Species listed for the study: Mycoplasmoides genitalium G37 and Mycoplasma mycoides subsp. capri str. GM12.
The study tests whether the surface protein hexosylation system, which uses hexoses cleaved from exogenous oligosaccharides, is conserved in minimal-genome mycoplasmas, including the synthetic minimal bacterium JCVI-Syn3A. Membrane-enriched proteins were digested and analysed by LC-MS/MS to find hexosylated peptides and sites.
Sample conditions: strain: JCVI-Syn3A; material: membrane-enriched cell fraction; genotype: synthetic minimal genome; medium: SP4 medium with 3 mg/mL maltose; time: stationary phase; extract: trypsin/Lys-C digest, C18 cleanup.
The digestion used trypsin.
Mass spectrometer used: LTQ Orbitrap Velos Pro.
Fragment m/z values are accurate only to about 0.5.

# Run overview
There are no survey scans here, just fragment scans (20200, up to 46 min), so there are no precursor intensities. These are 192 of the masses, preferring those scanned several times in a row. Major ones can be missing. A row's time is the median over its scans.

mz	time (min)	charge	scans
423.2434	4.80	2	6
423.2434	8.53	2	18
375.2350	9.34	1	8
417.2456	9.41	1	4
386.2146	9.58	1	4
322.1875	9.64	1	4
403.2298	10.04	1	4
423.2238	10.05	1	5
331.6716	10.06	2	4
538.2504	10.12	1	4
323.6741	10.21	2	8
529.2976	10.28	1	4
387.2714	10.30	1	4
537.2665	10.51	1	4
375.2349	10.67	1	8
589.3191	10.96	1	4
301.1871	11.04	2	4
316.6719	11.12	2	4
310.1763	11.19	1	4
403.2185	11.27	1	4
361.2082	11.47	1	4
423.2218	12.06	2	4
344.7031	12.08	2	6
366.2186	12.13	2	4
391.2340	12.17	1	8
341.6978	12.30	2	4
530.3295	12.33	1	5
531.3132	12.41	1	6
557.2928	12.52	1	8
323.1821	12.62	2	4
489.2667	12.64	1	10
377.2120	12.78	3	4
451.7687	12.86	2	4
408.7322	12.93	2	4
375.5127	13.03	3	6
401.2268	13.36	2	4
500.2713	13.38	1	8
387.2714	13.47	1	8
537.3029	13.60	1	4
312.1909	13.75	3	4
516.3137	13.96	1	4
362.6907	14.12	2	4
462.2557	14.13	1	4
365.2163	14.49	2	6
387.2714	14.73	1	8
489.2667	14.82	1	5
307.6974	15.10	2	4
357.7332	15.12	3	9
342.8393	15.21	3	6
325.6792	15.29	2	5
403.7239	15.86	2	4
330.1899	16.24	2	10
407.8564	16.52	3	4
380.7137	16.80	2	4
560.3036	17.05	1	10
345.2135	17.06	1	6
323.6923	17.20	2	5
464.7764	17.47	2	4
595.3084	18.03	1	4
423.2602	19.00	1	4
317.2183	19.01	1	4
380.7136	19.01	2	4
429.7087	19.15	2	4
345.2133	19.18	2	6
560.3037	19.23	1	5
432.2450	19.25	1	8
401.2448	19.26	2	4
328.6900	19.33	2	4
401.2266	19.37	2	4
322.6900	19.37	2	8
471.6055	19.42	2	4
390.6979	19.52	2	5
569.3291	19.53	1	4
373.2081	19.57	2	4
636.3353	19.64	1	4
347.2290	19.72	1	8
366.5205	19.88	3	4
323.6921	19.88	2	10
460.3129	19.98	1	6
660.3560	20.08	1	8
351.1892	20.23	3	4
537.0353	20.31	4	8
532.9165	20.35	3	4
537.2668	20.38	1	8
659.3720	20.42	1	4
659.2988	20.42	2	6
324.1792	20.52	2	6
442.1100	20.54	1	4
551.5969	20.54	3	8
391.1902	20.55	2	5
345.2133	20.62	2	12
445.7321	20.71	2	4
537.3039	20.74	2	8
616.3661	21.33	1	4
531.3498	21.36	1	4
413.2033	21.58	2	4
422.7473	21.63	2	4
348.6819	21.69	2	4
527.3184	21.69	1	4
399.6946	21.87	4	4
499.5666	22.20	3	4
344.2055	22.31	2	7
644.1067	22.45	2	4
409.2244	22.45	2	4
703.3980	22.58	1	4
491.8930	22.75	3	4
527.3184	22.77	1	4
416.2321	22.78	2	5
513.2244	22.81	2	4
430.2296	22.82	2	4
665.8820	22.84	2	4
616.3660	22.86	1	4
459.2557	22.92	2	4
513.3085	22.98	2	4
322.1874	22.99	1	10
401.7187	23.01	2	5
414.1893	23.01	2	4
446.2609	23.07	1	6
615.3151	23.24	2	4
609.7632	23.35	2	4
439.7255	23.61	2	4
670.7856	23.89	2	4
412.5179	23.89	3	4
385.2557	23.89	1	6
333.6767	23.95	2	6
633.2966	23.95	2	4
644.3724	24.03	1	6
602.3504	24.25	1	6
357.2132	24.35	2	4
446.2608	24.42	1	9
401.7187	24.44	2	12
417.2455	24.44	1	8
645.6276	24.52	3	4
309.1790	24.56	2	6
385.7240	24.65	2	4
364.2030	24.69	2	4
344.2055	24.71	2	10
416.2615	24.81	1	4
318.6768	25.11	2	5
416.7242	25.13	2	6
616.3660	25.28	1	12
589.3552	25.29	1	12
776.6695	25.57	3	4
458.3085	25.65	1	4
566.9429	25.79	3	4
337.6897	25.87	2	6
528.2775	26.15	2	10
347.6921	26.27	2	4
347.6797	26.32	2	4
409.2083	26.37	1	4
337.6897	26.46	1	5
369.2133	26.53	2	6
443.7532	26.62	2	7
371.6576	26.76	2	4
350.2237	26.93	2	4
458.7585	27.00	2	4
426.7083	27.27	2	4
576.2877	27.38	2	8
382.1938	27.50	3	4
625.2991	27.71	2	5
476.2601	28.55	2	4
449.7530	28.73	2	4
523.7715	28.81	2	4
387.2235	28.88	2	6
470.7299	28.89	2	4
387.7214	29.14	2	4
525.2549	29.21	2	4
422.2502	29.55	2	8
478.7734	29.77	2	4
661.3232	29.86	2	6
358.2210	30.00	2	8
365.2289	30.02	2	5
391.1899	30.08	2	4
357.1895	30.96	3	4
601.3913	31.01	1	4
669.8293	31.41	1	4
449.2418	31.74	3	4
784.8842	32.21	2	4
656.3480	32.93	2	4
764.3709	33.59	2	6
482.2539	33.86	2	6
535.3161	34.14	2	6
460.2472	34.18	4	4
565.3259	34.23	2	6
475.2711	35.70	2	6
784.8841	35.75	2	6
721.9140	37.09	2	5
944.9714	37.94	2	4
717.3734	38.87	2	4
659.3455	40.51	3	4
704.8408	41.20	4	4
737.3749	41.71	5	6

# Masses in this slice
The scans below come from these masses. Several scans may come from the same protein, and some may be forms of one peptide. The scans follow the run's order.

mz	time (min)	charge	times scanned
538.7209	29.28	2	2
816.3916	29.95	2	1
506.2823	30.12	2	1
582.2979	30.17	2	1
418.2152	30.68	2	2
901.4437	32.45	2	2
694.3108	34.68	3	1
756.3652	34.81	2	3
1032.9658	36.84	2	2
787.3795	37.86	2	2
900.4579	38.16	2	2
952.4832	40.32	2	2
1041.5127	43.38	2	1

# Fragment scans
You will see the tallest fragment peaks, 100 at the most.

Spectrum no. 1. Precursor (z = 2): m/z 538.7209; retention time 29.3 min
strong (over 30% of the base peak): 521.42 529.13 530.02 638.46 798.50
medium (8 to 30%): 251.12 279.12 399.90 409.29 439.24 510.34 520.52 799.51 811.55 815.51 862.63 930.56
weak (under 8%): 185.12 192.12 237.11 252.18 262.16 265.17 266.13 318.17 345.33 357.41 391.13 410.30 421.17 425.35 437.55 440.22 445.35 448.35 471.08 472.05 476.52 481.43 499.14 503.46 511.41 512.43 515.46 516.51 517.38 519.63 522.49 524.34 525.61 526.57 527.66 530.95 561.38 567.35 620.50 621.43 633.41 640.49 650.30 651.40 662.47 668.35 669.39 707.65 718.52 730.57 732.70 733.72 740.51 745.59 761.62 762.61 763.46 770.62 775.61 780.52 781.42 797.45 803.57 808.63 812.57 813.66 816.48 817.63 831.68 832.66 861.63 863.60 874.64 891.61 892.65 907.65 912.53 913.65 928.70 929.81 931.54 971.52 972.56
Leading candidate: DYC(cam)QTFDK (99%)
Protein: Glycerol kinase (glpK, Q6MTY7, Mycoplasma mycoides)
Peak labels:
mz,ion
409.29,y3 +FDK
510.34,y4 +T
638.46,y5 +Q
798.50,y6 +C(cam)
399.90,y6²⁺
279.12,b2 +DY
439.24,b3 +C(cam)
567.35,b4 +Q
668.35,b5 +T
815.51,b6 +F
930.56,b7 +D
621.43,y5-NH3
421.17,b3-H2O
650.30,b5-H2O
797.45,b6-H2O
251.12,a2
410.30,y3 iso1
440.22,b3 iso1
511.41,y4 iso1
669.39,b5 iso1
799.51,y6 iso1
816.48,b6 iso1
931.54,b7 iso1

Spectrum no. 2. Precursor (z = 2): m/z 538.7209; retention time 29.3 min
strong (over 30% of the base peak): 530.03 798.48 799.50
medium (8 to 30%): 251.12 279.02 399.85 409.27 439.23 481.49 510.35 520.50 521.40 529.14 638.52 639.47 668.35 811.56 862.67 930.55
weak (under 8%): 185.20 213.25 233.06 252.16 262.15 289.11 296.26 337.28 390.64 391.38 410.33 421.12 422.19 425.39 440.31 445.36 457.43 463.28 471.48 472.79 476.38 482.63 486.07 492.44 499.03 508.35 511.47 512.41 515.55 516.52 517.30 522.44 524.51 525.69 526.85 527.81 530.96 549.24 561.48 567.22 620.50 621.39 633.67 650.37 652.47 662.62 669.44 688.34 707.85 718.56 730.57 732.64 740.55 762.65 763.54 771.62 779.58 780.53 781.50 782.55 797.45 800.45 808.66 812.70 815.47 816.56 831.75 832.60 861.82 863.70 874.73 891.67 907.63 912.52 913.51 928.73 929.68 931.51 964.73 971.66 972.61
Same precursor as scan 1 and at about the same time. The peaks in common include scan 1's b5, b6, b7, y3, y4, y5, y6 and y6²⁺.
Leading candidate: DYC(cam)QTFDK (99%)
Protein: Glycerol kinase (glpK, Q6MTY7, Mycoplasma mycoides)
Peak labels:
mz,ion
262.15,y2 +DK
409.27,y3 +F
510.35,y4 +T
638.52,y5 +Q
798.48,y6 +C(cam)
399.85,y6²⁺
481.49,y7²⁺ +Y
279.02,b2 +DY
439.23,b3 +C(cam)
567.22,b4 +Q
668.35,b5 +T
815.47,b6 +F
930.55,b7 +D
492.44,y4-H2O
620.50,y5-H2O
621.39,y5-NH3
780.53,y6-H2O
650.37,b5-H2O
797.45,b6-H2O
912.52,b7-H2O
251.12,a2
530.03,p-H2O²⁺
410.33,y3 iso1
440.31,b3 iso1
511.47,y4 iso1
639.47,y5 iso1
669.44,b5 iso1
799.50,y6 iso1
816.56,b6 iso1
931.51,b7 iso1

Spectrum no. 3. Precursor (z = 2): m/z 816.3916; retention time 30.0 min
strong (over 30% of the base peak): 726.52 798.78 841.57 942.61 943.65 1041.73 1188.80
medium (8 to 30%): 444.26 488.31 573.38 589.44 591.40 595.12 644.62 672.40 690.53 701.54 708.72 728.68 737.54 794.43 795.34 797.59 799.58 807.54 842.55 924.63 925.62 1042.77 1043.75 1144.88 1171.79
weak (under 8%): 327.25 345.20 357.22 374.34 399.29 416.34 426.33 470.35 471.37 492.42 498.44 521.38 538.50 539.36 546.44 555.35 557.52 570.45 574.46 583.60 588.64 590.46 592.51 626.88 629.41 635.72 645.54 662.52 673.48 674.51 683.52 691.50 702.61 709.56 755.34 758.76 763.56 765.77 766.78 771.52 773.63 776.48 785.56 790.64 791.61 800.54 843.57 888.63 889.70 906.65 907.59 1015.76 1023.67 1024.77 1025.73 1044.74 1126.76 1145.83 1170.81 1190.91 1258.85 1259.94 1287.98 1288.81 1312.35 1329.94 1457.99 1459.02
Leading candidate: TGGEVFVTDHTNAQR (99%)
Protein: Glycerol kinase (glpK, Q6MTY7, Mycoplasma mycoides)
Peak labels:
mz,ion
374.34,y3 +AQR
488.31,y4 +N
589.44,y5 +T
726.52,y6 +H
841.57,y7 +D
942.61,y8 +T
1041.73,y9 +V
521.38,y9²⁺
1188.80,y10 +F
595.12,y10²⁺
644.62,y11²⁺ +V
737.54,y13²⁺ +GE
345.20,b4
444.26,b5 +V
591.40,b6 +F
690.53,b7 +V
791.61,b8 +T
906.65,b9 +D
1258.85,b12 +HTN
924.63,y8-H2O
925.62,y8-NH3
1023.67,y9-H2O
1170.81,y10-H2O
1171.79,y10-NH3
728.68,y13-H2O²⁺
327.25,b4-H2O
426.33,b5-H2O
573.38,b6-H2O
672.40,b7-H2O
773.63,b8-H2O
888.63,b9-H2O
1126.76,b11-H2O
416.34,a5
662.52,a7
763.56,a8
807.54,p-H2O²⁺
574.46,b6-H2O iso1
590.46,y5 iso1
592.51,b6 iso1
673.48,b7-H2O iso1
691.50,b7 iso1
842.55,y7 iso1
943.65,y8 iso1
1042.77,y9 iso1
1259.94,b12 iso1

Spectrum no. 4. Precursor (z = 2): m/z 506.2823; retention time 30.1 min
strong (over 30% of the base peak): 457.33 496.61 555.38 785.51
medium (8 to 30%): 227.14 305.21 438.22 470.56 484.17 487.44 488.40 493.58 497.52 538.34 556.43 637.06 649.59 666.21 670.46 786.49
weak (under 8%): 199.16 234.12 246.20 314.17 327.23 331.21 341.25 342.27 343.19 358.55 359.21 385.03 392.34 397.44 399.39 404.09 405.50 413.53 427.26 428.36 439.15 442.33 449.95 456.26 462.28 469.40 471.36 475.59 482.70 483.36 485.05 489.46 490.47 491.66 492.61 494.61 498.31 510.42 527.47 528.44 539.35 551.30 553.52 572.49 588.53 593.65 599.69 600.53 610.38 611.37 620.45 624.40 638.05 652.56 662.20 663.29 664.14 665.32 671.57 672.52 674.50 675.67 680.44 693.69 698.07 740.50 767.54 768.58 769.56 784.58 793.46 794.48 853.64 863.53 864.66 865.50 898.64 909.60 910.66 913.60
Leading candidate: ILDNVPNAR (99%)
Protein: Glycerol kinase (glpK, Q6MTY7, Mycoplasma mycoides)
Peak labels:
mz,ion
246.20,y2 +AR
457.33,y4 +PN
556.43,y5 +V
670.46,y6 +N
785.51,y7 +D
898.64,y8 +L
227.14,b2 +IL
456.26,b4 +DN
555.38,b5 +V
438.22,b4-H2O
538.34,b5-NH3
671.57,y6 iso1
786.49,y7 iso1

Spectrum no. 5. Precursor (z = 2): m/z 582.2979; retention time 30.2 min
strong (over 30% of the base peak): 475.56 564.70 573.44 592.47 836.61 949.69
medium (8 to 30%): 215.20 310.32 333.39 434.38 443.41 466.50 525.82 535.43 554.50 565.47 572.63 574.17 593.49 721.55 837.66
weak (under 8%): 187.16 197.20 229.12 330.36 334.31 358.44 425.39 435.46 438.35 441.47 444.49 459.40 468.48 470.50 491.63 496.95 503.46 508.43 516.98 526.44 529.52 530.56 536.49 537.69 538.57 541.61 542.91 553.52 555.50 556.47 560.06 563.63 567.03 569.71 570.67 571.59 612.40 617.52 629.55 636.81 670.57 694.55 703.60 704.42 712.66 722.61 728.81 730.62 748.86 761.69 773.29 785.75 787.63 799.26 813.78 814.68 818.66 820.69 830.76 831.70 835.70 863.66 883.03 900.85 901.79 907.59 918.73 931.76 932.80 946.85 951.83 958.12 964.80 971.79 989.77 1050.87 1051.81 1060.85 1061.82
Leading candidate: LTLDEGTTSAR (99%)
Protein: Glycerol kinase (glpK, Q6MTY7, Mycoplasma mycoides)
Peak labels:
mz,ion
333.39,y3 +SAR
434.38,y4 +T
535.43,y5 +T
592.47,y6 +G
721.55,y7 +E
836.61,y8 +D
949.69,y9 +L
475.56,y9²⁺
525.82,y10²⁺ +T
215.20,b2 +LT
443.41,b4 +LD
572.63,b5 +E
629.55,b6 +G
730.62,b7 +T
831.70,b8 +T
466.50,y9-H2O²⁺
197.20,b2-H2O
310.32,b3-H2O
425.39,b4-H2O
554.50,b5-H2O
573.44,p-H2O²⁺
435.46,y4 iso1
536.49,y5 iso1
555.50,b5-H2O iso1
593.49,y6 iso1
722.61,y7 iso1
837.66,y8 iso1

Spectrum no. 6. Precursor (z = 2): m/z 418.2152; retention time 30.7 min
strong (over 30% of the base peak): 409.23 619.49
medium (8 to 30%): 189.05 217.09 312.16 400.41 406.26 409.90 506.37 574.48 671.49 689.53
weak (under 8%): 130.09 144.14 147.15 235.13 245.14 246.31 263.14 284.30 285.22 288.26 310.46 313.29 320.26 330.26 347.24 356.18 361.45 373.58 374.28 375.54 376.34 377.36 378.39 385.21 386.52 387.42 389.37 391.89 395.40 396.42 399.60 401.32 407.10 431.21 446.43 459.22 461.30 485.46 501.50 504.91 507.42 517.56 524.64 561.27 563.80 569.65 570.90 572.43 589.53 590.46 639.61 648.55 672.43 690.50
Leading candidate: DTLEMVK (95%)
Protein: Glycerol kinase (glpK, Q6MTY7, Mycoplasma mycoides)
Peak labels:
mz,ion
147.15,y1 +K
246.31,y2 +V
377.36,y3 +M
506.37,y4 +E
619.49,y5 +L
217.09,b2 +DT
330.26,b3 +L
459.22,b4 +E
689.53,b6 +MV
312.16,b3-H2O
671.49,b6-H2O
189.05,a2
409.23,p-H2O²⁺
507.42,y4 iso1
672.43,b6-H2O iso1
690.50,b6 iso1

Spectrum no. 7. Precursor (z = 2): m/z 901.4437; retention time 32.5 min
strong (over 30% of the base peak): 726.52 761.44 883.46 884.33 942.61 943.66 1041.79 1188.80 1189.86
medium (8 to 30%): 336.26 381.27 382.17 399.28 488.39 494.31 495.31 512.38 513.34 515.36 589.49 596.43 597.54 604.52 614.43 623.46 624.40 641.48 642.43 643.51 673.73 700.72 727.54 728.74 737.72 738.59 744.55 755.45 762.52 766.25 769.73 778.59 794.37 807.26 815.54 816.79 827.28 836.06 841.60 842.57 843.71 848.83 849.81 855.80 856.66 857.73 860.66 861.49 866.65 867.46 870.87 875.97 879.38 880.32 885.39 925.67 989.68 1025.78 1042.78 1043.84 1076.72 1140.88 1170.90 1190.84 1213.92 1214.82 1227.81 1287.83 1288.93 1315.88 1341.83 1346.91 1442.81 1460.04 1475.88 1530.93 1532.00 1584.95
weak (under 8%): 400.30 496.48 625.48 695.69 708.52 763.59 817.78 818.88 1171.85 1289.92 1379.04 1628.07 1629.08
Leading candidate: (cam)-LTGGEVFVTDHTNAQR (40%) or LTGGE(cam)VFVTDHTNAQR (25%) or something unlisted (35%)
Protein: Glycerol kinase (glpK, Q6MTY7, Mycoplasma mycoides), if the peptide is right
Peak labels (first sequence):
mz,ion
488.39,y4
589.49,y5 +T
726.52,y6 +H
841.60,y7 +D
942.61,y8 +T
1041.79,y9 +V
1188.80,y10 +F
1287.83,y11 +V
737.72,y13²⁺ +GE
1530.93,y14 +G
766.25,y14²⁺
816.79,y15²⁺ +T
515.36,b5
614.43,b6 +V
761.44,b7 +F
860.66,b8 +V
1076.72,b10 +TD
1628.07,b15
708.52,y6-H2O
596.43,b6-H2O
727.54,y6 iso1
762.52,b7 iso1
861.49,b8 iso1
943.66,y8 iso1
1042.78,y9 iso1
1189.86,y10 iso1
1288.93,y11 iso1
1532.00,y14 iso1
1629.08,b15 iso1

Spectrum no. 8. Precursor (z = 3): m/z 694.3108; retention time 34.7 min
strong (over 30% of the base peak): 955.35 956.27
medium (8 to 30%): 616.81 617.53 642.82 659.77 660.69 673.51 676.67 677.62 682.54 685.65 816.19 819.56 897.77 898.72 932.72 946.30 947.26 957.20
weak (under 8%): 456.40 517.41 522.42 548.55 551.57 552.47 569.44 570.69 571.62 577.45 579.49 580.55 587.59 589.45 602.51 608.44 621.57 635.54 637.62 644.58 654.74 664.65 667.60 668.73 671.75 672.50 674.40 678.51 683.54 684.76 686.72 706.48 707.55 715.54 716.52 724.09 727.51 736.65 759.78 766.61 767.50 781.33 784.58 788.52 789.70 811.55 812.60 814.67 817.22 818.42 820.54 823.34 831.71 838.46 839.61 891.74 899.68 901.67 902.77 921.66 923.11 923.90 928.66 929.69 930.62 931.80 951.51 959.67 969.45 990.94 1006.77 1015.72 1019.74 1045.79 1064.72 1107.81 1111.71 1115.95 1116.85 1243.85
Leading candidate: TADYC(cam)QTFDKDTLEM(ox)VK (90%)
Protein: Glycerol kinase (glpK, Q6MTY7, Mycoplasma mycoides)
Peak labels:
mz,ion
816.19,y13²⁺
897.77,y14²⁺ +Y
955.35,y15²⁺ +D
660.69,y16³⁺ +A
673.51,b11²⁺

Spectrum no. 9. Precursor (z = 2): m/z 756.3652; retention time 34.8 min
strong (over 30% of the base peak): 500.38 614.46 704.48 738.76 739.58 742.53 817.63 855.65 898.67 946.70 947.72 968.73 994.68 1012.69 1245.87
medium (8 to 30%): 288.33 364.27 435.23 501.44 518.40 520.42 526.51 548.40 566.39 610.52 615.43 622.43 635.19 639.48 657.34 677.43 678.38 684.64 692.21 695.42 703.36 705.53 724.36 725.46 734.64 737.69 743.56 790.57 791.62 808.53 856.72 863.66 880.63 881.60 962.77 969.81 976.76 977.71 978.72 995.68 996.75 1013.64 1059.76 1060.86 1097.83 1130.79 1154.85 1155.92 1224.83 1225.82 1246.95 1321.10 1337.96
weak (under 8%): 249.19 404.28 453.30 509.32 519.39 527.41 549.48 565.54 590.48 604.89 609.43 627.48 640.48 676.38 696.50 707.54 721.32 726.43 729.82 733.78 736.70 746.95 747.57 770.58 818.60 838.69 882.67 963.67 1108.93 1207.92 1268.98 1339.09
Leading candidate: EHDAIEIWNTQR (99%)
Protein: Glycerol kinase (glpK, Q6MTY7, Mycoplasma mycoides)
Peak labels:
mz,ion
404.28,y3 +TQR
518.40,y4 +N
704.48,y5 +W
817.63,y6 +I
946.70,y7 +E
1059.76,y8 +I
1130.79,y9 +A
1245.87,y10 +D
692.21,y11²⁺ +H
453.30,b4
566.39,b5 +I
695.42,b6 +E
808.53,b7 +I
994.68,b8 +W
249.19,b2-H2O
364.27,b3-H2O
548.40,b5-H2O
677.43,b6-H2O
790.57,b7-H2O
747.57,p-H2O²⁺
519.39,y4 iso1
549.48,b5-H2O iso1
678.38,b6-H2O iso1
696.50,b6 iso1
705.53,y5 iso1
791.62,b7-H2O iso1
818.60,y6 iso1
947.72,y7 iso1
995.68,b8 iso1
1060.86,y8 iso1
1246.95,y10 iso1

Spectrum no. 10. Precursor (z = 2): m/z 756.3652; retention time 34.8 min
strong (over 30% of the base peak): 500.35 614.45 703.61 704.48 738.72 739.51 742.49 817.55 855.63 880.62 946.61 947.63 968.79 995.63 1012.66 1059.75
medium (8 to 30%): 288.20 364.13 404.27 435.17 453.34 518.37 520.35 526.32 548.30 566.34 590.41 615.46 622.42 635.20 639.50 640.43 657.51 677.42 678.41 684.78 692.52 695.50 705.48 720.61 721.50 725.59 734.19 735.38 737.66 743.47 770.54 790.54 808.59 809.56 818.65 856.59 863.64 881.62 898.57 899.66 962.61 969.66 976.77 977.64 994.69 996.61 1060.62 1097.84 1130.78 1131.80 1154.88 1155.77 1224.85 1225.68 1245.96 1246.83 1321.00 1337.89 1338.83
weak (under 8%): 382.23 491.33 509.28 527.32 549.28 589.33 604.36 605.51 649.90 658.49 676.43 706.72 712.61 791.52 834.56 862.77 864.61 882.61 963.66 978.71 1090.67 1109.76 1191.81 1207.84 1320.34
The same precursor as scan 9 and at about the same time. Shared peaks include that scan's b8, y3, y4, y5, y6, y7, y8 and y9.
Leading candidate: EHDAIEIWNTQR (99%)
Protein: Glycerol kinase (glpK, Q6MTY7, Mycoplasma mycoides)
Peak labels:
mz,ion
404.27,y3 +TQR
518.37,y4 +N
704.48,y5 +W
817.55,y6 +I
946.61,y7 +E
1059.75,y8 +I
1130.78,y9 +A
382.23,b3 +EHD
453.34,b4 +A
566.34,b5 +I
695.50,b6 +E
808.59,b7 +I
994.69,b8 +W
1337.89,b11 +NTQ
677.42,b6-H2O
790.54,b7-H2O
1090.67,b9-H2O
1191.81,b10-H2O
678.41,b6-H2O iso1
705.48,y5 iso1
791.52,b7-H2O iso1
809.56,b7 iso1
818.65,y6 iso1
947.63,y7 iso1
1060.62,y8 iso1
1131.80,y9 iso1
1338.83,b11 iso1

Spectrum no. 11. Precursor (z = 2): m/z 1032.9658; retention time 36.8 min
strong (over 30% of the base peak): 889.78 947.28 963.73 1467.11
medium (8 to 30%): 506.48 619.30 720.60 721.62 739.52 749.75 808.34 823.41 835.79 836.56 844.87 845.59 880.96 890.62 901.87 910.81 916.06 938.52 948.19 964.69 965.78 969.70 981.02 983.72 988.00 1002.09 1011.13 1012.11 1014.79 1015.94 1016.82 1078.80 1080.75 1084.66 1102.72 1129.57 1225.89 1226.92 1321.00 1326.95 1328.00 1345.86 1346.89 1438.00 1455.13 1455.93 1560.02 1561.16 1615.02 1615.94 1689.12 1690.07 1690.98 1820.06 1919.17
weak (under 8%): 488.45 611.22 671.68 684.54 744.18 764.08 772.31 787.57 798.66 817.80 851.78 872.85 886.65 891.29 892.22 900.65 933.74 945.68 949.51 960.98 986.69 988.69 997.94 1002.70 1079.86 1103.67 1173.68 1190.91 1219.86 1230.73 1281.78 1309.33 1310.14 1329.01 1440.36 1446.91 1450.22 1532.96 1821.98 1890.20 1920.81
Relative to scan 8, the neutral mass is about 15.99 Da lighter. Shifted by that mass, divided by the ion's charge: that scan's y13²⁺ to 808.34, y14²⁺ to 889.78, y15²⁺ to 947.28.
Leading candidate: TADYC(cam)QTFDKDTLEMVK (99%)
Protein: Glycerol kinase (glpK, Q6MTY7, Mycoplasma mycoides)
Peak labels:
mz,ion
506.48,y4
720.60,y6 +TL
835.79,y7 +D
963.73,y8 +K
1078.80,y9 +D
1225.89,y10 +F
1326.95,y11 +T
1455.13,y12 +Q
1615.02,y13 +C(cam)
808.34,y13²⁺
889.78,y14²⁺ +Y
947.28,y15²⁺ +D
739.52,b6
1102.72,b9 +TFD
1230.73,b10 +K
1345.86,b11 +D
1446.91,b12 +T
1560.02,b13 +L
1689.12,b14 +E
1820.06,b15 +M
910.81,b15²⁺
1919.17,b16 +V
488.45,y4-H2O
817.80,y7-H2O
945.68,y8-H2O
1438.00,y12-NH3
823.41,b7-NH3
969.70,b8-H2O
1084.66,b9-H2O
964.69,y8 iso1
1079.86,y9 iso1
1103.67,b9 iso1
1328.00,y11 iso1
1346.89,b11 iso1
1455.93,y12 iso1
1561.16,b13 iso1
1615.94,y13 iso1
1690.07,b14 iso1

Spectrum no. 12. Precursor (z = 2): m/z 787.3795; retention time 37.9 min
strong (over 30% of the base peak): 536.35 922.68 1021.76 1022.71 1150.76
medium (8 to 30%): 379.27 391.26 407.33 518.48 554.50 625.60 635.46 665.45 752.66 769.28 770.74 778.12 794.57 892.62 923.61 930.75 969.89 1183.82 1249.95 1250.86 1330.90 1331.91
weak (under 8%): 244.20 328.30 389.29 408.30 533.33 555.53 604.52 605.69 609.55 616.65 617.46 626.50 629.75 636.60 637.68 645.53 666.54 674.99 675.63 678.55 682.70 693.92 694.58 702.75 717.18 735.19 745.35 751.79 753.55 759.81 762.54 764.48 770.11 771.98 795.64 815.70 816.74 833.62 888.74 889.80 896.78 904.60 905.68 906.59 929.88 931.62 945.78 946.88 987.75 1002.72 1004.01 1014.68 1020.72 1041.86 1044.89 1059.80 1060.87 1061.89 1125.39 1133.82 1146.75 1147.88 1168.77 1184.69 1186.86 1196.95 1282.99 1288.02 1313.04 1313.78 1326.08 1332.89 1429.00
Leading candidate: AVEQSEFTQYFPK (80%) or something unlisted (20%)
Protein: Glycerol kinase (glpK, Q6MTY7, Mycoplasma mycoides), if the peptide is right
Peak labels:
mz,ion
391.26,y3 +FPK
554.50,y4 +Y
682.70,y5 +Q
930.75,y7 +FT
1059.80,y8 +E
1146.75,y9 +S
892.62,b8
1020.72,b9 +Q
1183.82,b10 +Y
1330.90,b11 +F
536.35,y4-H2O
665.45,y5-NH3
1002.72,b9-H2O
1313.78,b11-NH3
666.54,y5-NH3 iso1
931.62,y7 iso1
1147.88,y9 iso1
1184.69,b10 iso1
1331.91,b11 iso1

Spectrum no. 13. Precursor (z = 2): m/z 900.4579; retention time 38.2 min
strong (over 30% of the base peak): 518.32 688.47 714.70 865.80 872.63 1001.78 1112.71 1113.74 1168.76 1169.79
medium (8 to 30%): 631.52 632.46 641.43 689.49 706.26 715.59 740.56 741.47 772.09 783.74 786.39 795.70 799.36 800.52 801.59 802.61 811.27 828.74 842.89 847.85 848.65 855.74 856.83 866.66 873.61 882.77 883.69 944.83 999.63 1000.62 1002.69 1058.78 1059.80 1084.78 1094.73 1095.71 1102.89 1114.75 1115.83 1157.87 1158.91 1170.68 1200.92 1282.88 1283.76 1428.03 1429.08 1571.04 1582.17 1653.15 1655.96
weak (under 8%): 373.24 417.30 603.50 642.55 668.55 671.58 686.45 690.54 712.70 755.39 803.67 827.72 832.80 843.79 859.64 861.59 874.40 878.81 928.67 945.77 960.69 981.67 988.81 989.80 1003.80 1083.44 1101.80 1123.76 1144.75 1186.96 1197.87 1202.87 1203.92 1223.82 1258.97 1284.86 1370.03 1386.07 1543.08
Leading candidate: SGIDPSQ(deam)IEAIGITNQR (95%)
Protein: Glycerol kinase (glpK, Q6MTY7, Mycoplasma mycoides)
Peak labels:
mz,ion
417.30,y3 +NQR
518.32,y4 +T
631.52,y5 +I
688.47,y6 +G
801.59,y7 +I
872.63,y8 +A
1001.78,y9 +E
1428.03,y13
714.70,y13²⁺
1543.08,y14 +D
772.09,y14²⁺
1655.96,y15 +I
828.74,y15²⁺
373.24,b4
686.45,b7 +PSQ(deam)
799.36,b8 +I
928.67,b9 +E
999.63,b10 +A
1112.71,b11 +I
1282.88,b13 +GI
671.58,y6-NH3
668.55,b7-H2O
981.67,b10-H2O
1094.73,b11-H2O
689.49,y6 iso1
800.52,b8 iso1
802.61,y7 iso1
873.61,y8 iso1
1000.62,b10 iso1
1002.69,y9 iso1
1283.76,b13 iso1
1429.08,y13 iso1

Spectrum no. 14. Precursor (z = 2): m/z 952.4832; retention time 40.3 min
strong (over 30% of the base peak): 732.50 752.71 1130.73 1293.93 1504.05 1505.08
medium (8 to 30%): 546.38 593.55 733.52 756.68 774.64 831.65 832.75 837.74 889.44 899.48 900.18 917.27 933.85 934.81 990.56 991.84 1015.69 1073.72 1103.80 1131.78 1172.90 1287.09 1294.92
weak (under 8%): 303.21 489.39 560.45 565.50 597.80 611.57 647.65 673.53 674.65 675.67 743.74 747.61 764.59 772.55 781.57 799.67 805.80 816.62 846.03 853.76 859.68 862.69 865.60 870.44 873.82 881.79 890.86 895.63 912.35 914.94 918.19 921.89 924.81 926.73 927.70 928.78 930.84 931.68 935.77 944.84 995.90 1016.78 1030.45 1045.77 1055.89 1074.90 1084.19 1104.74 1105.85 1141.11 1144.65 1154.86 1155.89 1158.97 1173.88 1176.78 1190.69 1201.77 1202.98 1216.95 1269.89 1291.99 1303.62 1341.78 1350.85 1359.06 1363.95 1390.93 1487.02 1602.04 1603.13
Leading candidate: ETGLPIYN(deam)AIVWQDQR (99%)
Protein: Glycerol kinase (glpK, Q6MTY7, Mycoplasma mycoides)
Peak labels:
mz,ion
303.21,y2 +QR
546.38,y4 +QD
732.50,y5 +W
831.65,y6 +V
944.84,y7 +I
1015.69,y8 +A
1130.73,y9 +N(deam)
1293.93,y10 +Y
1504.05,y12 +PI
752.71,y12²⁺
837.74,y14²⁺ +GL
611.57,b6
774.64,b7 +Y
889.44,b8 +N(deam)
1073.72,b10 +AI
1172.90,b11 +V
1602.04,b14 +WQD
926.73,y7-H2O
593.55,b6-H2O
756.68,b7-H2O
1154.86,b11-H2O
1341.78,b12-NH3
733.52,y5 iso1
832.75,y6 iso1
1016.78,y8 iso1
1074.90,b10 iso1
1131.78,y9 iso1
1173.88,b11 iso1
1294.92,y10 iso1
1505.08,y12 iso1
1603.13,b14 iso1

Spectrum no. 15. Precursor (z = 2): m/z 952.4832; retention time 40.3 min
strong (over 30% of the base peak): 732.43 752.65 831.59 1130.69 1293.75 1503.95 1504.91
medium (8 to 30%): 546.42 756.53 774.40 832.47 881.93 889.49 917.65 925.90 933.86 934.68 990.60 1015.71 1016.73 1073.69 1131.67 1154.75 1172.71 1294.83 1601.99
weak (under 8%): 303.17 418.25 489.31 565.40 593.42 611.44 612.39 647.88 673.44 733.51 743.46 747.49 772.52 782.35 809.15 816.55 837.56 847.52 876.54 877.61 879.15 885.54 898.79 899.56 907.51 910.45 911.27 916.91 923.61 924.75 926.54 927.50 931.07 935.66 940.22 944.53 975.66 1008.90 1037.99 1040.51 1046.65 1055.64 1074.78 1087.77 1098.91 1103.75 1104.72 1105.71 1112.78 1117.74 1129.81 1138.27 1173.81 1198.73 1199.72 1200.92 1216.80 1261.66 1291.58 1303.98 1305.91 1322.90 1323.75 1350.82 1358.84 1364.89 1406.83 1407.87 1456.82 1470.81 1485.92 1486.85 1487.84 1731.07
The same precursor as scan 14 and at about the same time. Recurring here: that scan's y6, y7, y8, y9, y10, y12, y12²⁺ and y14²⁺.
Leading candidate: ETGLPIYN(deam)AIVWQDQR (99%)
Protein: Glycerol kinase (glpK, Q6MTY7, Mycoplasma mycoides)
Peak labels:
mz,ion
303.17,y2 +QR
418.25,y3 +D
546.42,y4 +Q
732.43,y5 +W
831.59,y6 +V
944.53,y7 +I
1015.71,y8 +A
1130.69,y9 +N(deam)
1293.75,y10 +Y
1406.83,y11 +I
1503.95,y12 +P
752.65,y12²⁺
809.15,y13²⁺ +L
837.56,y14²⁺ +G
611.44,b6
774.40,b7 +Y
889.49,b8 +N(deam)
1073.69,b10 +AI
1172.71,b11 +V
1358.84,b12 +W
1601.99,b14 +QD
926.54,y7-H2O
927.50,y7-NH3
1485.92,y12-H2O
593.42,b6-H2O
756.53,b7-H2O
1055.64,b10-H2O
1154.75,b11-H2O
733.51,y5 iso1
832.47,y6 iso1
1016.73,y8 iso1
1074.78,b10 iso1
1131.67,y9 iso1
1173.81,b11 iso1
1294.83,y10 iso1
1407.87,y11 iso1
1504.91,y12 iso1

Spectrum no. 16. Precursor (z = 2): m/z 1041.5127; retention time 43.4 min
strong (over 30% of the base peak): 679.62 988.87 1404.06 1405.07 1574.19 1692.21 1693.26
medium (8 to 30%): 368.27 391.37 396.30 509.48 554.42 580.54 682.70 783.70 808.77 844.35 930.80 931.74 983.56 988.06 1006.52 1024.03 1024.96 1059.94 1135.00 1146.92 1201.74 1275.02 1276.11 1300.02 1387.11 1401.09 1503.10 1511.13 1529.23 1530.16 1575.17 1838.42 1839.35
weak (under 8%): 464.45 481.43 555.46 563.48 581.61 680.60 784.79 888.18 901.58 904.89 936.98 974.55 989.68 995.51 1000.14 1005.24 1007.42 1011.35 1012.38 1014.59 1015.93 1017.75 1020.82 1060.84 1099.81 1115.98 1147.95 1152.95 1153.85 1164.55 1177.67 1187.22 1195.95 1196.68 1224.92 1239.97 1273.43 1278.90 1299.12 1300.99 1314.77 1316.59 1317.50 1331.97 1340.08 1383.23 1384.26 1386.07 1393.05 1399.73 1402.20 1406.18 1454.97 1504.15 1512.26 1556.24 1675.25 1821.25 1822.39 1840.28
Leading candidate: (pyro)-QGNIIAVEQSEFTQYFPK (99%)
Protein: Glycerol kinase (glpK, Q6MTY7, Mycoplasma mycoides)
Peak labels:
mz,ion
391.37,y3 +FPK
554.42,y4 +Y
682.70,y5 +Q
783.70,y6 +T
930.80,y7 +F
1059.94,y8 +E
1146.92,y9 +S
1275.02,y10 +Q
1404.06,y11 +E
1503.10,y12 +V
1574.19,y13 +A
844.35,y14²⁺ +I
396.30,b4
509.48,b5 +I
580.54,b6 +A
679.62,b7 +V
808.77,b8 +E
1152.95,b11 +QSE
1300.02,b12 +F
1401.09,b13 +T
1692.21,b15 +QY
1839.35,b16 +F
1386.07,y11-H2O
1387.11,y11-NH3
1556.24,y13-H2O
1135.00,b11-H2O
1511.13,b14-H2O
1675.25,b15-NH3
1821.25,b16-H2O
555.46,y4 iso1
581.61,b6 iso1
680.60,b7 iso1
784.79,y6 iso1
931.74,y7 iso1
1060.84,y8 iso1
1147.95,y9 iso1
1276.11,y10 iso1
1300.99,b12 iso1
1402.20,b13 iso1
1405.07,y11 iso1
1504.15,y12 iso1
1512.26,b14-H2O iso1
1575.17,y13 iso1
1693.26,b15 iso1
1840.28,b16 iso1

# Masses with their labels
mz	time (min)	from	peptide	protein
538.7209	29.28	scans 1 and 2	DYC(cam)QTFDK	glpK
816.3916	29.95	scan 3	TGGEVFVTDHTNAQR	glpK
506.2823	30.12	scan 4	ILDNVPNAR	glpK
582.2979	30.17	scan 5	LTLDEGTTSAR	glpK
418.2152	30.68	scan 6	DTLEMVK	glpK
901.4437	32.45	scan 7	(cam)-LTGGEVFVTDHTNAQR (only a guess)	glpK, if the peptide is right
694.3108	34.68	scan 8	TADYC(cam)QTFDKDTLEM(ox)VK	glpK
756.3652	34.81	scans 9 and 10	EHDAIEIWNTQR	glpK
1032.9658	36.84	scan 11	TADYC(cam)QTFDKDTLEMVK	glpK
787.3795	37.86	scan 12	AVEQSEFTQYFPK (uncertain)	glpK, if the peptide is right
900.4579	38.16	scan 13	SGIDPSQ(deam)IEAIGITNQR	glpK
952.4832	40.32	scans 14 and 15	ETGLPIYN(deam)AIVWQDQR	glpK
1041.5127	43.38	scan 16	(pyro)-QGNIIAVEQSEFTQYFPK	glpK

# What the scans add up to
- Scans 1, 2, 3, 4, 5, 6, 8, 9, 10, 11, 13, 14, 15 and 16: 10 peptides of Glycerol kinase (glpK, Q6MTY7, Mycoplasma mycoides). These scans cover residues 9-19, 26-43, 48-59, 69-85, 94-126, 145-153 and 175-189 of its 505 residues. Scans 7 and 12 may belong here too.